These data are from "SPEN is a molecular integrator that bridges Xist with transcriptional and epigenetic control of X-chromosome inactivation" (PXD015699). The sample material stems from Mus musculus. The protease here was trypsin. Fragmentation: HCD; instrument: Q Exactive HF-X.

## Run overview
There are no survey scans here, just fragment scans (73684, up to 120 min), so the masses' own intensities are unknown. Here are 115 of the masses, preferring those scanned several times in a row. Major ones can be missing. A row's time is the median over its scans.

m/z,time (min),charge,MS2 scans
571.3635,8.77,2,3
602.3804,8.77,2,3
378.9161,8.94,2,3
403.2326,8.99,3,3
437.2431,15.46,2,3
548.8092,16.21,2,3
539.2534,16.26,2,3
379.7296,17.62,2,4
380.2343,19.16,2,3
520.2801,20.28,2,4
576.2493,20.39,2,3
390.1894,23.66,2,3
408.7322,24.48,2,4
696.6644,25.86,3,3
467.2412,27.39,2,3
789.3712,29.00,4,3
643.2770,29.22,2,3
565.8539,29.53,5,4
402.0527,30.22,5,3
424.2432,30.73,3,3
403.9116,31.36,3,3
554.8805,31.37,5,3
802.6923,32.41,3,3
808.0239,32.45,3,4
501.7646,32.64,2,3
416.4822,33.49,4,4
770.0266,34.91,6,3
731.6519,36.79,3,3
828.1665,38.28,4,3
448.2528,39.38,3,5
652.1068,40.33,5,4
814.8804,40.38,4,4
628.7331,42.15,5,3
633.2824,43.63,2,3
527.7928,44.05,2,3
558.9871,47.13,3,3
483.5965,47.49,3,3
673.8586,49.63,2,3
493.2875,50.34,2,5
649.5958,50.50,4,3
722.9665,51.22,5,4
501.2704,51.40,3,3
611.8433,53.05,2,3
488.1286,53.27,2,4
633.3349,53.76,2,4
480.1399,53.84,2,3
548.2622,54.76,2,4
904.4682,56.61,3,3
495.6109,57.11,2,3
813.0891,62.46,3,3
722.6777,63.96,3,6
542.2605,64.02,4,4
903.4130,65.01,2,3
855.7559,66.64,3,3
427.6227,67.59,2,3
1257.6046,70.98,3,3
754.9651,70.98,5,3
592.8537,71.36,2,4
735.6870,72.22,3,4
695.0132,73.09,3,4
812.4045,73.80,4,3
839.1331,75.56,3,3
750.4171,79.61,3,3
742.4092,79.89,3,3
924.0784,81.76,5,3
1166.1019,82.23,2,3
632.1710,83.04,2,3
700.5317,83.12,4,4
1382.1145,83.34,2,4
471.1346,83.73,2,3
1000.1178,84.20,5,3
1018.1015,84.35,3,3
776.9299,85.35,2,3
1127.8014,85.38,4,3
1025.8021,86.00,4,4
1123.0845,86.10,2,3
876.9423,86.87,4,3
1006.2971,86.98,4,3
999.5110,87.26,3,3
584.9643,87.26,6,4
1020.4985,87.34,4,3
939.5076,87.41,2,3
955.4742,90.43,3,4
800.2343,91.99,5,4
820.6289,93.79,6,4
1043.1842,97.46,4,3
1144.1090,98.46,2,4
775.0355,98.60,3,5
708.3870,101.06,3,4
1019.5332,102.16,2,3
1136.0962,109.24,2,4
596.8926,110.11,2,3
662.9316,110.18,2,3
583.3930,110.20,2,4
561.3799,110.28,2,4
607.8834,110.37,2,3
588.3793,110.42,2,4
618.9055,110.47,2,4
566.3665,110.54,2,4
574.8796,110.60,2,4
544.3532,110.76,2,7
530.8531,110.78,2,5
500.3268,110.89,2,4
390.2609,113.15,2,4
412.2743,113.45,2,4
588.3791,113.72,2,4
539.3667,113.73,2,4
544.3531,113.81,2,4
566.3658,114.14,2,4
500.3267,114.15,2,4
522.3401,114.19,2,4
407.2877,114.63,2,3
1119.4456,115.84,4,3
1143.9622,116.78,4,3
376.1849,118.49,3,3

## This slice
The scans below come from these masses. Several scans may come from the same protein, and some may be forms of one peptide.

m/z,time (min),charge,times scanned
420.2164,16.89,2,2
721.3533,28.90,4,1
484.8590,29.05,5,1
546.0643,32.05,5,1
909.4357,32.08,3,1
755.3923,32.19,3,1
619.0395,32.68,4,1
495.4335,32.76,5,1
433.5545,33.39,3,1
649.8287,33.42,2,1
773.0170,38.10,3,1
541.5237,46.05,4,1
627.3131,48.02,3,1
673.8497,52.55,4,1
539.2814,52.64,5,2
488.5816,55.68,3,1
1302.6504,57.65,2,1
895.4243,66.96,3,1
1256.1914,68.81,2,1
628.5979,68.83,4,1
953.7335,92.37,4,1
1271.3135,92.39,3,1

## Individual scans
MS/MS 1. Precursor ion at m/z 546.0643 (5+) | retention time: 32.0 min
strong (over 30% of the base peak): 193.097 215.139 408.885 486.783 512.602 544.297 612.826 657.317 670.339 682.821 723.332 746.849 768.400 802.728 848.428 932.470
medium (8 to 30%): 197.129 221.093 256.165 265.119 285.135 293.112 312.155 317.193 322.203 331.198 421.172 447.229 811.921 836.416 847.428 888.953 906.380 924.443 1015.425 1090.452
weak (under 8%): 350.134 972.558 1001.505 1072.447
Likeliest peptide: TGYEQFHSGPSPVDHDSLESKRPR (strong)
Peak identities: 193.097 is int(GY-CO), 197.129 is int(PV), 215.139 is y5+++, 221.093 is int(GY), 265.119 is int(YE-CO), 285.135 is int(FH), 293.112 is int(YE), 312.155 is int(PVD), 322.203 is y5++, 350.134 is int(GYE), 408.885 is y10+++, 421.172 is int(YEQ), 447.229 is y11+++, 486.783 is y8++, 512.602 is y13+++, 544.297 is y9++, 612.826 is y10++, 670.339 is y11++, 768.400 is y13++, 811.921 is y14++, 888.953 is y16++, 932.470 is y17++, 972.558 is y8

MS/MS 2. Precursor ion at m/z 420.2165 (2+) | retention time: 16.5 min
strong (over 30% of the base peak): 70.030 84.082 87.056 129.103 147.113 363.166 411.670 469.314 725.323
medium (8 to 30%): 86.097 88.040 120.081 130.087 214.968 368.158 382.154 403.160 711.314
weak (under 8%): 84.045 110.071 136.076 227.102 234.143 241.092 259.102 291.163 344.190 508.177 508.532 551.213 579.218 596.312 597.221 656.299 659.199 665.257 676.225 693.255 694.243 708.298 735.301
Likeliest peptide: KDSAFGSK (strong)
Peak identities: 84.082 is K-NH3 immonium, 88.040 is D immonium, 120.081 is F immonium, 129.103 is y1-H2O, 130.087 is y1-NH3, 147.113 is y1, 227.102 is b2-NH3, 234.143 is y2, 291.163 is y3, 596.312 is y6

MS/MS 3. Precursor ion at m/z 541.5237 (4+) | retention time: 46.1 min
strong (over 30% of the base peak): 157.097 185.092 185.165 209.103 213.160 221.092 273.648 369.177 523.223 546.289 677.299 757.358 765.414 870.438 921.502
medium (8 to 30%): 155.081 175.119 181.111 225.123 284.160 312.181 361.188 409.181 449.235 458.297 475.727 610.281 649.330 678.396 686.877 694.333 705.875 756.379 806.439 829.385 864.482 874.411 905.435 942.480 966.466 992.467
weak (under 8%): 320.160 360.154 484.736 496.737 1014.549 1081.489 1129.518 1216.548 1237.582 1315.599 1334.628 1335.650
Likeliest peptide: SPVPGVDPVVSHSPFDPHHR (very strong)
Peak identities: 157.097 is a2, 175.119 is y1, 185.092 is b2, 225.123 is y3++, 273.648 is y4++, 284.160 is b3, 312.181 is y2, 360.154 is int(PFD), 369.177 is int(PGVD), 409.181 is int(SHSP), 449.235 is y3, 496.737 is y8++, 546.289 is y4, 756.379 is y13++, 905.435 is y7, 992.467 is y8, 1129.518 is y9, 1216.548 is y10

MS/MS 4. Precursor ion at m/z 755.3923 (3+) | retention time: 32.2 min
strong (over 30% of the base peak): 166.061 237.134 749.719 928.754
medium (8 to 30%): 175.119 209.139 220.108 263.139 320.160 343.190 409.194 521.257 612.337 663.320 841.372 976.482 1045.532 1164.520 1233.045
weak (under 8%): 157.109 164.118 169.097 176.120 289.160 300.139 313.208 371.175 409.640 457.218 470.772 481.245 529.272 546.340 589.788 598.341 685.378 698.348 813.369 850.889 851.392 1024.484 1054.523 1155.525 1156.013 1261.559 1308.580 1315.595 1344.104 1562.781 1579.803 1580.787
Likeliest peptide: RRPSLLSEFHPGSDRPQER (strong)
Peak identities: 157.109 is b2++, 175.119 is y1, 176.120 is y1 isotope, 313.208 is b2, 343.190 is y5++, 521.257 is y9++, 529.272 is y4, 589.788 is y10++, 612.337 is b10++, 663.320 is y11++, 685.378 is y5, 749.719 is p-NH3+++, 976.482 is y17++, 1024.484 is y9-NH3, 1045.532 is b18++, 1054.523 is y18++, 1562.781 is b14-NH3, 1579.803 is b14

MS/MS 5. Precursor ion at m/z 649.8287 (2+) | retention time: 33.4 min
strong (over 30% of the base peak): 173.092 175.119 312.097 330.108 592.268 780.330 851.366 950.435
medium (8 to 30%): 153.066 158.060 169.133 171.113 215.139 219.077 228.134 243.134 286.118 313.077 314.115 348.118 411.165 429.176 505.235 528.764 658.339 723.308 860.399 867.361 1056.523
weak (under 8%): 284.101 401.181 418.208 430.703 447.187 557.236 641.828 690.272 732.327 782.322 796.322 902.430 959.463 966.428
Likeliest peptide: LEPVSDAHFQR (very strong)
Peak identities: 175.119 is y1, 215.139 is a2, 243.134 is b2, 430.703 is y7++, 528.764 is y9++, 658.339 is y5, 860.399 is y7, 959.463 is y8, 1056.523 is y9

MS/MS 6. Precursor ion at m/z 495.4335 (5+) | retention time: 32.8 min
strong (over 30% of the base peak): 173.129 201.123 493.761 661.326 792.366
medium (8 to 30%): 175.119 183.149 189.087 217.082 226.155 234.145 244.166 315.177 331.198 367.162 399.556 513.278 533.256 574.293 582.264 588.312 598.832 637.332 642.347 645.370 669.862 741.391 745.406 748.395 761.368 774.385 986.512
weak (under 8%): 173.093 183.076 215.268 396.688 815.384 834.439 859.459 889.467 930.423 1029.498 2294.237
Likeliest peptide: RTGYEQFHSGPSPVDHDSLESK (strong)
Peak identities: 173.093 is y3-H2O++, 234.145 is y2, 315.177 is b3, 582.264 is b10++, 815.384 is y7, 930.423 is y8, 1029.498 is y9
Probably co-isolated: REGLGLDVERVNK/3 at m/z 495.61, with 513.278 is b5, 645.370 is y5, 741.391 is b7, 859.459 is y7

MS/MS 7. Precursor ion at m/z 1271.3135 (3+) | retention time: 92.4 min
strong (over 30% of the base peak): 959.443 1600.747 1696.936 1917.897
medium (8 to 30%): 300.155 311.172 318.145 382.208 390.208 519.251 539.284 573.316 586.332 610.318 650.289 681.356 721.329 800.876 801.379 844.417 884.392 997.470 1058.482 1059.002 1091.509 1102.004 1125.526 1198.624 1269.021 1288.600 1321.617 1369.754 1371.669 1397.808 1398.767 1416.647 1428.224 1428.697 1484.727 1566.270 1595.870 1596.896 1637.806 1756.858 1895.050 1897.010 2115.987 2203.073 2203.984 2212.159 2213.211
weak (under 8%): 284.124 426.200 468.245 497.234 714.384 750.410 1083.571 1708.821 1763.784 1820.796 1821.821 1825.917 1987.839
Likeliest peptide: ALDPAAAAYLLQR[+14.0157]QLSPTPGYPSQYQLYAMENTR (moderate)
Peak identities: 284.124 is int(DPA), 300.155 is b3, 311.172 is int(PAAA), 318.145 is int(PGY), 382.208 is int(PAAAA), 390.208 is y3, 468.245 is b5, 519.251 is y4, 539.284 is b6, 610.318 is b7, 650.289 is y5, 681.356 is b8, 721.329 is y6, 800.876 is y13++, 801.379 is y13++ isotope, 844.417 is b9, 884.392 is y7, 959.443 is y16++, 997.470 is y8, 1058.482 is y18++, 1102.004 is y19++, 1125.526 is y9, 1198.624 is b12, 1288.600 is y10, 1371.669 is y23++, 1416.647 is y11, 1428.224 is y24++, 1484.727 is y25++, 1566.270 is y26++, 1600.747 is y13, 1696.936 is b16, 1756.858 is y31++, 1763.784 is y14, 1820.796 is y15, 1895.050 is b18, 1917.897 is y16, 2115.987 is y18, 2212.159 is b21

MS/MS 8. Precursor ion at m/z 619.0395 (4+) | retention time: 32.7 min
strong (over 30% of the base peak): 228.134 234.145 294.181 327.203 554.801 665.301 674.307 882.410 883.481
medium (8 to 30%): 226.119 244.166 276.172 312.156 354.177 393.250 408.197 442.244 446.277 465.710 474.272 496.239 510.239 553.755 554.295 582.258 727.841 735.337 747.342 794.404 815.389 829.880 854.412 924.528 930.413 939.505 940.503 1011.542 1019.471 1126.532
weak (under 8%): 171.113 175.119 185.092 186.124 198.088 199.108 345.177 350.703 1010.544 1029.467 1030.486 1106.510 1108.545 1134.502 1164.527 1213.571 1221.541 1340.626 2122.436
Same neutral mass as scan 6, at another charge and at about the same time. The peaks in common include that scan's b10++, y2, y7 and y8.
Likeliest peptide: RTGYEQFHSGPSPVDHDSLESK (very strong)
Peak identities: 234.145 is y2, 312.156 is int(PVD), 345.177 is y3-H2O, 408.197 is y7++, 465.710 is y8++, 496.239 is int(PSPVD), 510.239 is b8++, 553.755 is b9++, 582.258 is b10++, 665.301 is b12-H2O++, 674.307 is b12++, 727.841 is y14++, 735.337 is b6, 747.342 is b20+++, 815.389 is y7, 829.880 is b15++, 854.412 is a7, 882.410 is b7, 930.413 is y8, 1019.471 is b8, 1106.510 is b9, 1126.532 is y10, 1213.571 is y11
Probably co-isolated: GAPAGPGTPGGGLAR/2 at m/z 618.33, with 175.119 is y1, 226.119 is b3, 354.177 is b5, 939.505 is y11, 1010.544 is y12

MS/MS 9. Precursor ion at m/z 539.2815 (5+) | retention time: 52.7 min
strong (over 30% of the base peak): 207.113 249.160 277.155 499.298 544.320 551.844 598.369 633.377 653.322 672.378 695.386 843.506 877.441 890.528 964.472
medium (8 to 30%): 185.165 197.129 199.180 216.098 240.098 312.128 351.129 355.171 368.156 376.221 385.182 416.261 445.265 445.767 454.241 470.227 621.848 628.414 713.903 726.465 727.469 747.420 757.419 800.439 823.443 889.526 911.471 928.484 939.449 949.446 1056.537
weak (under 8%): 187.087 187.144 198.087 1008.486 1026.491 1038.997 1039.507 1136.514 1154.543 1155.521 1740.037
Likeliest peptide: SSHIEVSQASQLLQQQQQQQQLR (very strong)
Peak identities: 312.128 is b3, 416.261 is y3, 470.227 is b9++, 544.320 is y4, 653.322 is b6, 672.378 is y5, 800.439 is y6, 911.471 is y7-NH3, 928.484 is y7, 939.449 is b9, 1008.486 is b10-H2O, 1026.491 is b10, 1039.507 is y8-NH3, 1056.537 is y8, 1136.514 is b11-H2O, 1154.543 is b11

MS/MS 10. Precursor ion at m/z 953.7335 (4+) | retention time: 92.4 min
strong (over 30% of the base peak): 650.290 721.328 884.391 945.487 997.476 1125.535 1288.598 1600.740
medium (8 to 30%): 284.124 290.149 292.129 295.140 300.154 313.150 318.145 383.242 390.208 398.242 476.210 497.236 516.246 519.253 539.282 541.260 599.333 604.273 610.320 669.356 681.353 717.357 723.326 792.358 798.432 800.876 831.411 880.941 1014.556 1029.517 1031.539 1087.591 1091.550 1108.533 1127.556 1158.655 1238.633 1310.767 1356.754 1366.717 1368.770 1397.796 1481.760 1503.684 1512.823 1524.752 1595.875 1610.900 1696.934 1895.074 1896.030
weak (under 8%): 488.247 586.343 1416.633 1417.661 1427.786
Likeliest peptide: ALDPAAAAYLLQR[+14.0157]QLSPTPGYPSQYQLYAMENTR (moderate)
Peak identities: 284.124 is int(DPA), 292.129 is int(QY), 295.140 is int(PSQ-H2O), 300.154 is b3, 313.150 is int(PSQ), 318.145 is int(PGY), 390.208 is y3, 476.210 is int(YPSQ), 516.246 is int(PTPGY), 519.253 is y4, 539.282 is b6, 604.273 is int(PSQYQ), 610.320 is b7, 650.290 is y5, 681.353 is b8, 717.357 is int(PSQYQL), 721.328 is y6, 792.358 is y13-NH3++, 800.876 is y13++, 884.391 is y7, 997.476 is y8, 1125.535 is y9, 1288.598 is y10, 1368.770 is b13, 1503.684 is y12, 1600.740 is y13, 1696.934 is b16

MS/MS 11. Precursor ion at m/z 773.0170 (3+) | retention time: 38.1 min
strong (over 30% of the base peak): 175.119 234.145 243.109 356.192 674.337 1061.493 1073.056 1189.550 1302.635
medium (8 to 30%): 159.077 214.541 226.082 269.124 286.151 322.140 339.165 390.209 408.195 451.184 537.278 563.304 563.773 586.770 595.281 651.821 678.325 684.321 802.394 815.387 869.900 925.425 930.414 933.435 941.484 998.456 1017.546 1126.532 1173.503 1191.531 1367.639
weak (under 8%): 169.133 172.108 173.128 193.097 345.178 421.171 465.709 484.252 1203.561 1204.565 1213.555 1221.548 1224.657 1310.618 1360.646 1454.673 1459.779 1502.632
Compared with scan 8, this peptide measures about 156.10 Da lighter. Shared peaks include that scan's y2, y7, y7++, y8, y8++, y10 and y11.
Likeliest peptide: TGYEQFHSGPSPVDHDSLESK (very strong)
Peak identities: 159.077 is b2, 234.145 is y2, 322.140 is b3, 339.165 is int(GPSP), 345.178 is y3-H2O, 408.195 is y7++, 421.171 is int(YEQ), 451.184 is b4, 465.709 is y8++, 563.304 is y5, 563.773 is y10++, 678.325 is y6, 684.321 is y13++, 815.387 is y7, 869.900 is y16++, 925.425 is y17-NH3++, 930.414 is y8, 998.456 is y18++, 1126.532 is y10, 1173.503 is b11-H2O, 1213.555 is y11, 1310.618 is y12, 1367.639 is y13, 1454.673 is y14, 1502.632 is b14
Probably co-isolated: NQLQGAMQHFSQR/2 at m/z 772.87, with 175.119 is y1, 243.109 is b2, 356.192 is b3, 390.209 is y3, 484.252 is b4, 537.278 is y4, 674.337 is y5, 802.394 is y6, 933.435 is y7, 1061.493 is y9, 1189.550 is y10, 1302.635 is y11

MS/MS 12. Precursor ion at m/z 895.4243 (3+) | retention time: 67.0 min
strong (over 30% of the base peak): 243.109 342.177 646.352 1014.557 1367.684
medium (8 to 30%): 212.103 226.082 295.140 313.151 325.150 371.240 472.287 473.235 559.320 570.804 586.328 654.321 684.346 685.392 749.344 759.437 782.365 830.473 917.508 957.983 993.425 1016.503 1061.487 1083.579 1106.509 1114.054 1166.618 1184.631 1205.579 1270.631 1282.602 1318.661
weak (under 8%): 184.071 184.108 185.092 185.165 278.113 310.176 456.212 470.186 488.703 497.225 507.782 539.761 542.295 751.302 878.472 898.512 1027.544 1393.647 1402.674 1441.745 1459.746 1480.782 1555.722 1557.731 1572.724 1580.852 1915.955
Likeliest peptide: NQVPSQPSTSTFQTS[+79.9663]PSALSSTPVR (very strong)
Peak identities: 185.092 is int(PS), 226.082 is b2-NH3, 243.109 is b2, 295.140 is int(PSQ-H2O), 313.151 is int(PSQ), 325.150 is b3-NH3, 342.177 is b3, 371.240 is y3, 472.287 is y4, 507.782 is y10++, 542.295 is y5-NH3, 559.320 is y5, 646.352 is y6, 654.321 is b6, 759.437 is y7, 830.473 is y8, 917.508 is y9, 1014.557 is y10, 1083.579 is y11-H3PO4, 1184.631 is y12-H3PO4, 1282.602 is y12, 1393.647 is y13-NH3, 1459.746 is y14-H3PO4, 1557.731 is y14, 1572.724 is b15-H3PO4

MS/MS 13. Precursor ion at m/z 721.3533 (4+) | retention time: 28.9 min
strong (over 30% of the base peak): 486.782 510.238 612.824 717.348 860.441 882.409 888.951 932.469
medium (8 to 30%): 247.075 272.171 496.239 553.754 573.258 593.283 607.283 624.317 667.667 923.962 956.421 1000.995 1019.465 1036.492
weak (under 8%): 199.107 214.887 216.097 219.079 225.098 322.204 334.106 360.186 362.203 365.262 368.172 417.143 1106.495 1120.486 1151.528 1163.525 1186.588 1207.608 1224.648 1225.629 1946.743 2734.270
Compared with scan 1, the neutral mass is about 156.10 Da heavier. Recurring here: scan 1's y5++, y8++, y10++, y16++ and y17++.
Likeliest peptide: RTGYEQFHSGPSPVDHDSLESKRPR (strong)
Peak identities: 225.098 is int(HS), 272.171 is y2, 322.204 is y5++, 368.172 is b6++, 486.782 is y8++, 496.239 is int(PSPVD), 510.238 is b8++, 553.754 is b9++, 573.258 is b10-H2O++, 607.283 is b5, 612.824 is y10++, 667.667 is y18+++, 860.441 is y15++, 882.409 is b7, 888.951 is y16++, 923.962 is y17-NH3++, 932.469 is y17++, 1000.995 is y18++, 1019.465 is b8, 1106.495 is b9, 1163.525 is b10, 1207.608 is y10-NH3, 1224.648 is y10

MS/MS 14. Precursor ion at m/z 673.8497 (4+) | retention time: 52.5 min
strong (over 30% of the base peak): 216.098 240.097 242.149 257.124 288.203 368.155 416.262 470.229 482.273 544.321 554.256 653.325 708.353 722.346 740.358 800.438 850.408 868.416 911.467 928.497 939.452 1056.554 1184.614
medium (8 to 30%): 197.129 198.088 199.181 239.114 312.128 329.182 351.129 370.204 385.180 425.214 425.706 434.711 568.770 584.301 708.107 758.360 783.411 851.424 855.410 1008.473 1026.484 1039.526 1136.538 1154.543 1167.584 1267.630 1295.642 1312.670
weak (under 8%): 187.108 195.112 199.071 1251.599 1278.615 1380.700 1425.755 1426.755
The same neutral mass as scan 9, at another charge and at about the same time. Shared peaks include scan 9's b9++, b10, b11, y3, y4, y6, y7 and y8.
Likeliest peptide: SSHIEVSQASQLLQQQQQQQQLR (very strong)
Peak identities: 187.108 is int(VS), 198.088 is int(SQ-H2O), 216.098 is int(SQ), 242.149 is int(QL), 257.124 is int(QQ), 288.203 is y2, 312.128 is b3, 329.182 is int(SQL), 385.180 is int(QQQ), 416.262 is y3, 425.214 is b4, 425.706 is b8-H2O++, 434.711 is b8++, 470.229 is b9++, 544.321 is y4, 554.256 is b5, 568.770 is b11-H2O++, 584.301 is y9-NH3++, 653.325 is b6, 722.346 is b7-H2O, 740.358 is b7, 783.411 is y6-NH3, 800.438 is y6, 850.408 is b8-H2O, 868.416 is b8, 911.467 is y7-NH3, 928.497 is y7, 939.452 is b9, 1008.473 is b10-H2O, 1026.484 is b10, 1039.526 is y8-NH3, 1056.554 is y8, 1136.538 is b11-H2O, 1154.543 is b11, 1167.584 is y9-NH3, 1184.614 is y9, 1267.630 is b12, 1295.642 is y10-NH3, 1312.670 is y10, 1380.700 is b13, 1425.755 is y11, 1426.755 is y11 isotope

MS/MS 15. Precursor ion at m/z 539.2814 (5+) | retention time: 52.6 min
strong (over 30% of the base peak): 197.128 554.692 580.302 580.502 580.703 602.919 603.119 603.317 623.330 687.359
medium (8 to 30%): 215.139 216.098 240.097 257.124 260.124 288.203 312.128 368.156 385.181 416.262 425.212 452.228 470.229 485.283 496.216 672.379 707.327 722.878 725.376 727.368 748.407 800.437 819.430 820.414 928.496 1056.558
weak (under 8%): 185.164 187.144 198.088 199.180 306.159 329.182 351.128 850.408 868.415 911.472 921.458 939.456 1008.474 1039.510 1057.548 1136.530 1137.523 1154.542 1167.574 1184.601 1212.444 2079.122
The same precursor as scan 9 and at about the same time. The peaks in common include scan 9's b9, b9++, b11, y3, y5, y6, y7 and y8.
Likeliest peptide: SSHIEVSQASQLLQQQQQQQQLR (very strong)
Peak identities: 288.203 is y2, 312.128 is b3, 416.262 is y3, 425.212 is b4, 470.229 is b9++, 672.379 is y5, 800.437 is y6, 850.408 is b8-H2O, 868.415 is b8, 911.472 is y7-NH3, 928.496 is y7, 939.456 is b9, 1008.474 is b10-H2O, 1056.558 is y8, 1136.530 is b11-H2O, 1137.523 is b11-NH3, 1154.542 is b11, 1167.574 is y9-NH3, 1184.601 is y9

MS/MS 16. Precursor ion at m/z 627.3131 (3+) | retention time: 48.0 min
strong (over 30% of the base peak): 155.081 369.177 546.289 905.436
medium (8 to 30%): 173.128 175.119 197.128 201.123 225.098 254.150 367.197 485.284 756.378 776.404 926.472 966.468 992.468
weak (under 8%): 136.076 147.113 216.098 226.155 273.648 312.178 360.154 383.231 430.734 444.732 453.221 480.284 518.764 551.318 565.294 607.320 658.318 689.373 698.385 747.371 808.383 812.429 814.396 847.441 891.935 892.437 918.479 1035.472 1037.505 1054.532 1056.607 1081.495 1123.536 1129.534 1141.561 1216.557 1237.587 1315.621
Against scan 3, the neutral mass is about 283.15 Da lighter. Shared peaks include scan 3's y2, y4, y4++, y7, y8, y9, y10 and y13++.
Likeliest peptide: PGVDPVVSHSPFDPHHR (very strong)
Peak identities: 155.081 is b2, 175.119 is y1, 197.128 is int(PV), 225.098 is int(SH), 226.155 is a3, 254.150 is b3, 273.648 is y4++, 312.178 is y2, 360.154 is int(PFD), 369.177 is b4, 383.231 is int(PVVS), 444.732 is b9++, 453.221 is y7++, 546.289 is y4, 565.294 is b6, 607.320 is int(PVVSHS), 658.318 is y11++, 747.371 is y13-H2O++, 756.378 is y13++, 808.383 is y6, 891.935 is y16++, 892.437 is y16++ isotope, 905.436 is y7, 992.468 is y8, 1054.532 is b11-H2O, 1129.534 is y9, 1216.557 is y10, 1315.621 is y11

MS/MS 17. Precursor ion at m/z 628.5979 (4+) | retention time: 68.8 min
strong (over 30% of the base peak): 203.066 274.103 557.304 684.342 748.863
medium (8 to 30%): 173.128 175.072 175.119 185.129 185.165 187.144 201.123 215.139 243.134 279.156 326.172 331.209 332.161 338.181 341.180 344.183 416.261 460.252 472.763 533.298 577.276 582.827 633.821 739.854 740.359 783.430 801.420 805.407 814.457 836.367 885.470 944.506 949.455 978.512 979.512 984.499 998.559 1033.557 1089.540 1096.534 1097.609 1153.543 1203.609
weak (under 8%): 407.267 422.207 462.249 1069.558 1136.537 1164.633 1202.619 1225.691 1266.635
Likeliest peptide: YSVPPVLQPAPHQVITNLPEGVR (strong)
Peak identities: 175.119 is y1, 279.156 is y5++, 331.209 is y3, 332.161 is b3-H2O, 407.267 is int(PPVL), 460.252 is y4, 462.249 is int(PHQV), 557.304 is y5, 814.457 is y15++, 998.559 is y9, 1225.691 is y11
Probably co-isolated: SDALETLGFLNHYQM[+15.9949]K/3 at m/z 628.31, with 203.066 is b2, 274.103 is b3, 422.207 is y3, 949.455 is y7, 1153.543 is y9, 1266.635 is y10

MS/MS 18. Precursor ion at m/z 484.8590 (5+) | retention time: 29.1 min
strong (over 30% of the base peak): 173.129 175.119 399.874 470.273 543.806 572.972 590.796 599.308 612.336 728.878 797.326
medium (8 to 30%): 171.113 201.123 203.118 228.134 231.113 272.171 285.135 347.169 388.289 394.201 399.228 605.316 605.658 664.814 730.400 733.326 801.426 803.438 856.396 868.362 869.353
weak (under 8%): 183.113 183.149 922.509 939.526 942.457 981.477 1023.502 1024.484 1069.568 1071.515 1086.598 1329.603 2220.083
Compared with scan 4, the neutral mass is about 156.10 Da heavier. Recurring here: scan 4's b10++ and y1. Moved by the same mass, divided by the ion's charge: scan 4's y9++ to 599.308 (y10++ here).
Likeliest peptide: RRPSLLSEFHPGSDRPQERR (weak)
Peak identities: 173.129 is int(SL-CO), 175.119 is y1, 183.113 is int(SL-H2O), 201.123 is int(SL), 285.135 is int(FH), 399.874 is y10+++, 470.273 is b8++, 543.806 is b9++, 590.796 is y10-NH3++, 599.308 is y10++, 612.336 is b10++, 922.509 is b8-NH3, 1086.598 is b9

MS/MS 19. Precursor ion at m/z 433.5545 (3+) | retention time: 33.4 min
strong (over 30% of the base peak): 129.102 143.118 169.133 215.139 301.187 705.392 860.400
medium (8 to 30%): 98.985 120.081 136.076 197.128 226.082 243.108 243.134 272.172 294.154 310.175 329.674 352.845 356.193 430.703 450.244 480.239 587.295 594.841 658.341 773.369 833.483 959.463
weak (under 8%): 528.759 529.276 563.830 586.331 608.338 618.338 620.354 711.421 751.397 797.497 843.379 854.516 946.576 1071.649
Same neutral mass as scan 5, at another charge and at about the same time. Recurring here: that scan's b2, y5, y7, y7++, y8 and y9++.
Likeliest peptide: LEPVSDAHFQR (very strong)
Peak identities: 120.081 is F immonium, 215.139 is a2, 243.134 is b2, 294.154 is y4++, 329.674 is y5++, 352.845 is y9+++, 430.703 is y7++, 450.244 is y3, 480.239 is y8++, 528.759 is y9++, 587.295 is y4, 658.341 is y5, 773.369 is y6, 843.379 is y7-NH3, 860.400 is y7, 959.463 is y8

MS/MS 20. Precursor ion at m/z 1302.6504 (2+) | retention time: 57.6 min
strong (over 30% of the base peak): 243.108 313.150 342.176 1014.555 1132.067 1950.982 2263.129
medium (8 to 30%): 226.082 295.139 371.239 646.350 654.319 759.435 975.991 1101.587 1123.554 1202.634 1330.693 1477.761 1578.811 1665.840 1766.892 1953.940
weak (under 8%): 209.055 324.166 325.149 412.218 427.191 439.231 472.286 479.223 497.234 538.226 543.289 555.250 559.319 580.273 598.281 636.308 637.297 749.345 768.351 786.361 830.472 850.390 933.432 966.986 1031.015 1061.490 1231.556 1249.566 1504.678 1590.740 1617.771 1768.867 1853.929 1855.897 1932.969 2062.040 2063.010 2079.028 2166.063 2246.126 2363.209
Relative to scan 12, this peptide measures about 79.96 Da lighter. The peaks in common include that scan's b6, y3, y4, y5, y6, y7, y8 and y10. Shifted by that mass: scan 12's y12 to 1202.634, y14 to 1477.761.
Likeliest peptide: NQVPSQPSTSTFQTSPSALSSTPVR (very strong)
Peak identities: 226.082 is b2-NH3, 243.108 is b2, 295.139 is int(PSQ-H2O), 313.150 is int(PSQ), 324.166 is b3-H2O, 325.149 is b3-NH3, 342.176 is b3, 371.239 is y3, 412.218 is int(QVPS), 439.231 is b4, 472.286 is y4, 497.234 is int(PSQPS), 559.319 is y5, 598.281 is int(PSQPST), 636.308 is b6-H2O, 637.297 is b6-NH3, 646.350 is y6, 654.319 is b6, 759.435 is y7, 830.472 is y8, 966.986 is y19-H2O++, 975.991 is y19++, 1014.555 is y10, 1031.015 is y20-H2O++, 1101.587 is y11, 1123.554 is y22-NH3++, 1132.067 is y22++, 1202.634 is y12, 1330.693 is y13, 1477.761 is y14, 1578.811 is y15, 1590.740 is b15, 1665.840 is y16, 1766.892 is y17, 1853.929 is y18, 1932.969 is y19-H2O, 1950.982 is y19, 2079.028 is y20, 2166.063 is y21, 2263.129 is y22

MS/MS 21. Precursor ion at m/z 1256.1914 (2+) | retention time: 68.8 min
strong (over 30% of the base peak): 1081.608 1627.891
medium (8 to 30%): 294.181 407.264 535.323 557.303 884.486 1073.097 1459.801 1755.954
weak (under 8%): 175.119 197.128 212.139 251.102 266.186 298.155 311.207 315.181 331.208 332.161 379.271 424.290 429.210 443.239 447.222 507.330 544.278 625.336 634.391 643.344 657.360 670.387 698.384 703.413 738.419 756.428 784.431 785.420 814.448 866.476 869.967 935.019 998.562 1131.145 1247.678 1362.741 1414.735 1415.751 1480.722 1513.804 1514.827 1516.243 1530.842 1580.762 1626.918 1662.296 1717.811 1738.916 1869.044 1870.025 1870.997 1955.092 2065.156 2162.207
Same neutral mass as scan 17, in a different charge state and at about the same time. Shared peaks include that scan's y1, y3, y5, y9 and y15++.
Likeliest peptide: YSVPPVLQPAPHQVITNLPEGVR (very strong)
Peak identities: 175.119 is y1, 197.128 is int(VP), 251.102 is b2, 294.181 is int(VPP), 331.208 is y3, 332.161 is b3-H2O, 407.264 is int(PPVL), 429.210 is b4-H2O, 447.222 is b4, 535.323 is int(PPVLQ), 544.278 is b5, 557.303 is y5, 625.336 is b6-H2O, 643.344 is b6, 670.387 is y6, 738.419 is b7-H2O, 756.428 is b7, 784.431 is y7, 814.448 is y15++, 866.476 is b8-H2O, 869.967 is y16-NH3++, 884.486 is b8, 935.019 is y17++, 998.562 is y9, 1073.097 is y20-NH3++, 1081.608 is y20++, 1131.145 is y21++, 1247.678 is p-NH3++, 1362.741 is y12, 1414.735 is b13, 1459.801 is y13, 1513.804 is b14, 1530.842 is y14, 1627.891 is y15, 1738.916 is y16-NH3, 1755.954 is y16, 1869.044 is y17, 1955.092 is b18, 2065.156 is y19, 2162.207 is y20

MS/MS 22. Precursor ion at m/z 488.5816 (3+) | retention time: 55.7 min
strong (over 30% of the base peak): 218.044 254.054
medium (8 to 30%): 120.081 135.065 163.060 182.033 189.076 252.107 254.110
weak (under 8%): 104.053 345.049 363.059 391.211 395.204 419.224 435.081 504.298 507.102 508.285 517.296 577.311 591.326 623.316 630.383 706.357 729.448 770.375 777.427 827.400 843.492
Likeliest peptide: SGHILSYDSLICR (strong)
Peak identities: 391.211 is y3, 395.204 is b4, 504.298 is y4, 508.285 is b5, 577.311 is b6-H2O, 591.326 is y5, 706.357 is y6

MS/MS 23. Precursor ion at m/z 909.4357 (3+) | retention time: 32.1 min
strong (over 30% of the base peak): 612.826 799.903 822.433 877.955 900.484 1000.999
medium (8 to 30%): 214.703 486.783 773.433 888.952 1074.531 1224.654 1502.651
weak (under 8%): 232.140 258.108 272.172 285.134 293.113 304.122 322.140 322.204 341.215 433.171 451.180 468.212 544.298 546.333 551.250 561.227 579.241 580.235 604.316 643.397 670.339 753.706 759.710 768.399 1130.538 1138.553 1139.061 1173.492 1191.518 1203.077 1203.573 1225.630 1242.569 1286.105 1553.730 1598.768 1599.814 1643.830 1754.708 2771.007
Same neutral mass as scan 1, at another charge and at about the same time. The peaks in common include scan 1's y5++, y8++, y9++, y10++, y11++, y13++ and y16++.
Likeliest peptide: TGYEQFHSGPSPVDHDSLESKRPR (very strong)
Peak identities: 272.172 is y2, 322.140 is b3, 322.204 is y5++, 433.171 is b4-H2O, 451.180 is b4, 486.783 is y8++, 544.298 is y9++, 551.250 is a5, 561.227 is b5-H2O, 579.241 is b5, 604.316 is y10-NH3++, 612.826 is y10++, 643.397 is y5, 670.339 is y11++, 768.399 is y13++, 888.952 is y16++, 1000.999 is y18++, 1074.531 is y19++, 1138.553 is y20++, 1139.061 is y20++ isotope, 1173.492 is b11-H2O, 1191.518 is b11, 1203.077 is y21++, 1203.573 is y21++ isotope, 1224.654 is y10, 1502.651 is b14

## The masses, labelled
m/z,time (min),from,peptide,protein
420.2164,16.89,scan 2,KDSAFGSK,a variant or close relative of Ncor1
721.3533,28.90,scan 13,RTGYEQFHSGPSPVDHDSLESKRPR,a variant or close relative of Ncor1
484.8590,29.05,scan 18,RRPSLLSEFHPGSDRPQERR (uncertain),"Ncor1, if the peptide is right"
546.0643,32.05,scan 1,TGYEQFHSGPSPVDHDSLESKRPR,a variant or close relative of Ncor1
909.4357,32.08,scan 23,TGYEQFHSGPSPVDHDSLESKRPR,a variant or close relative of Ncor1
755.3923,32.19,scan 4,RRPSLLSEFHPGSDRPQER,Ncor1
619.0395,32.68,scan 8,RTGYEQFHSGPSPVDHDSLESK,a variant or close relative of Ncor1
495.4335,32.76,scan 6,RTGYEQFHSGPSPVDHDSLESK,a variant or close relative of Ncor1
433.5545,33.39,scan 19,LEPVSDAHFQR,a variant or close relative of Ncor1
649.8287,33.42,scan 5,LEPVSDAHFQR,a variant or close relative of Ncor1
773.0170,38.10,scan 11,TGYEQFHSGPSPVDHDSLESK,a variant or close relative of Ncor1
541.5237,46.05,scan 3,SPVPGVDPVVSHSPFDPHHR,a variant or close relative of Ncor1
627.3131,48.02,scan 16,PGVDPVVSHSPFDPHHR,a variant or close relative of Ncor1
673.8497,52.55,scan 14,SSHIEVSQASQLLQQQQQQQQLR,a variant or close relative of Ncor1
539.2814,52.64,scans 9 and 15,SSHIEVSQASQLLQQQQQQQQLR,a variant or close relative of Ncor1
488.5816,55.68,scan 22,SGHILSYDSLICR,a variant or close relative of Ncor1
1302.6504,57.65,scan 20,NQVPSQPSTSTFQTSPSALSSTPVR,a variant or close relative of Ncor1
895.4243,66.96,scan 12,NQVPSQPSTSTFQTS[+79.9663]PSALSSTPVR,a variant or close relative of Ncor1
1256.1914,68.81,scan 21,YSVPPVLQPAPHQVITNLPEGVR,a variant or close relative of Ncor1
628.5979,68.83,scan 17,YSVPPVLQPAPHQVITNLPEGVR,a variant or close relative of Ncor1
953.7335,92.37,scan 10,ALDPAAAAYLLQR[+14.0157]QLSPTPGYPSQYQLYAMENTR (uncertain),"a variant or close relative of Ncor1, if the peptide is right"
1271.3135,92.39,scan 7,ALDPAAAAYLLQR[+14.0157]QLSPTPGYPSQYQLYAMENTR (uncertain),"a variant or close relative of Ncor1, if the peptide is right"

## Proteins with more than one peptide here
- Scans 1, 2, 3, 4, 5, 6, 8, 9, 11, 12, 13, 14, 15, 16, 17, 19, 20, 21, 22 and 23: 13 peptides of Nuclear receptor corepressor 1 (Ncor1, Q60974) or of its close relatives. Scans 7, 10 and 18 may belong here too.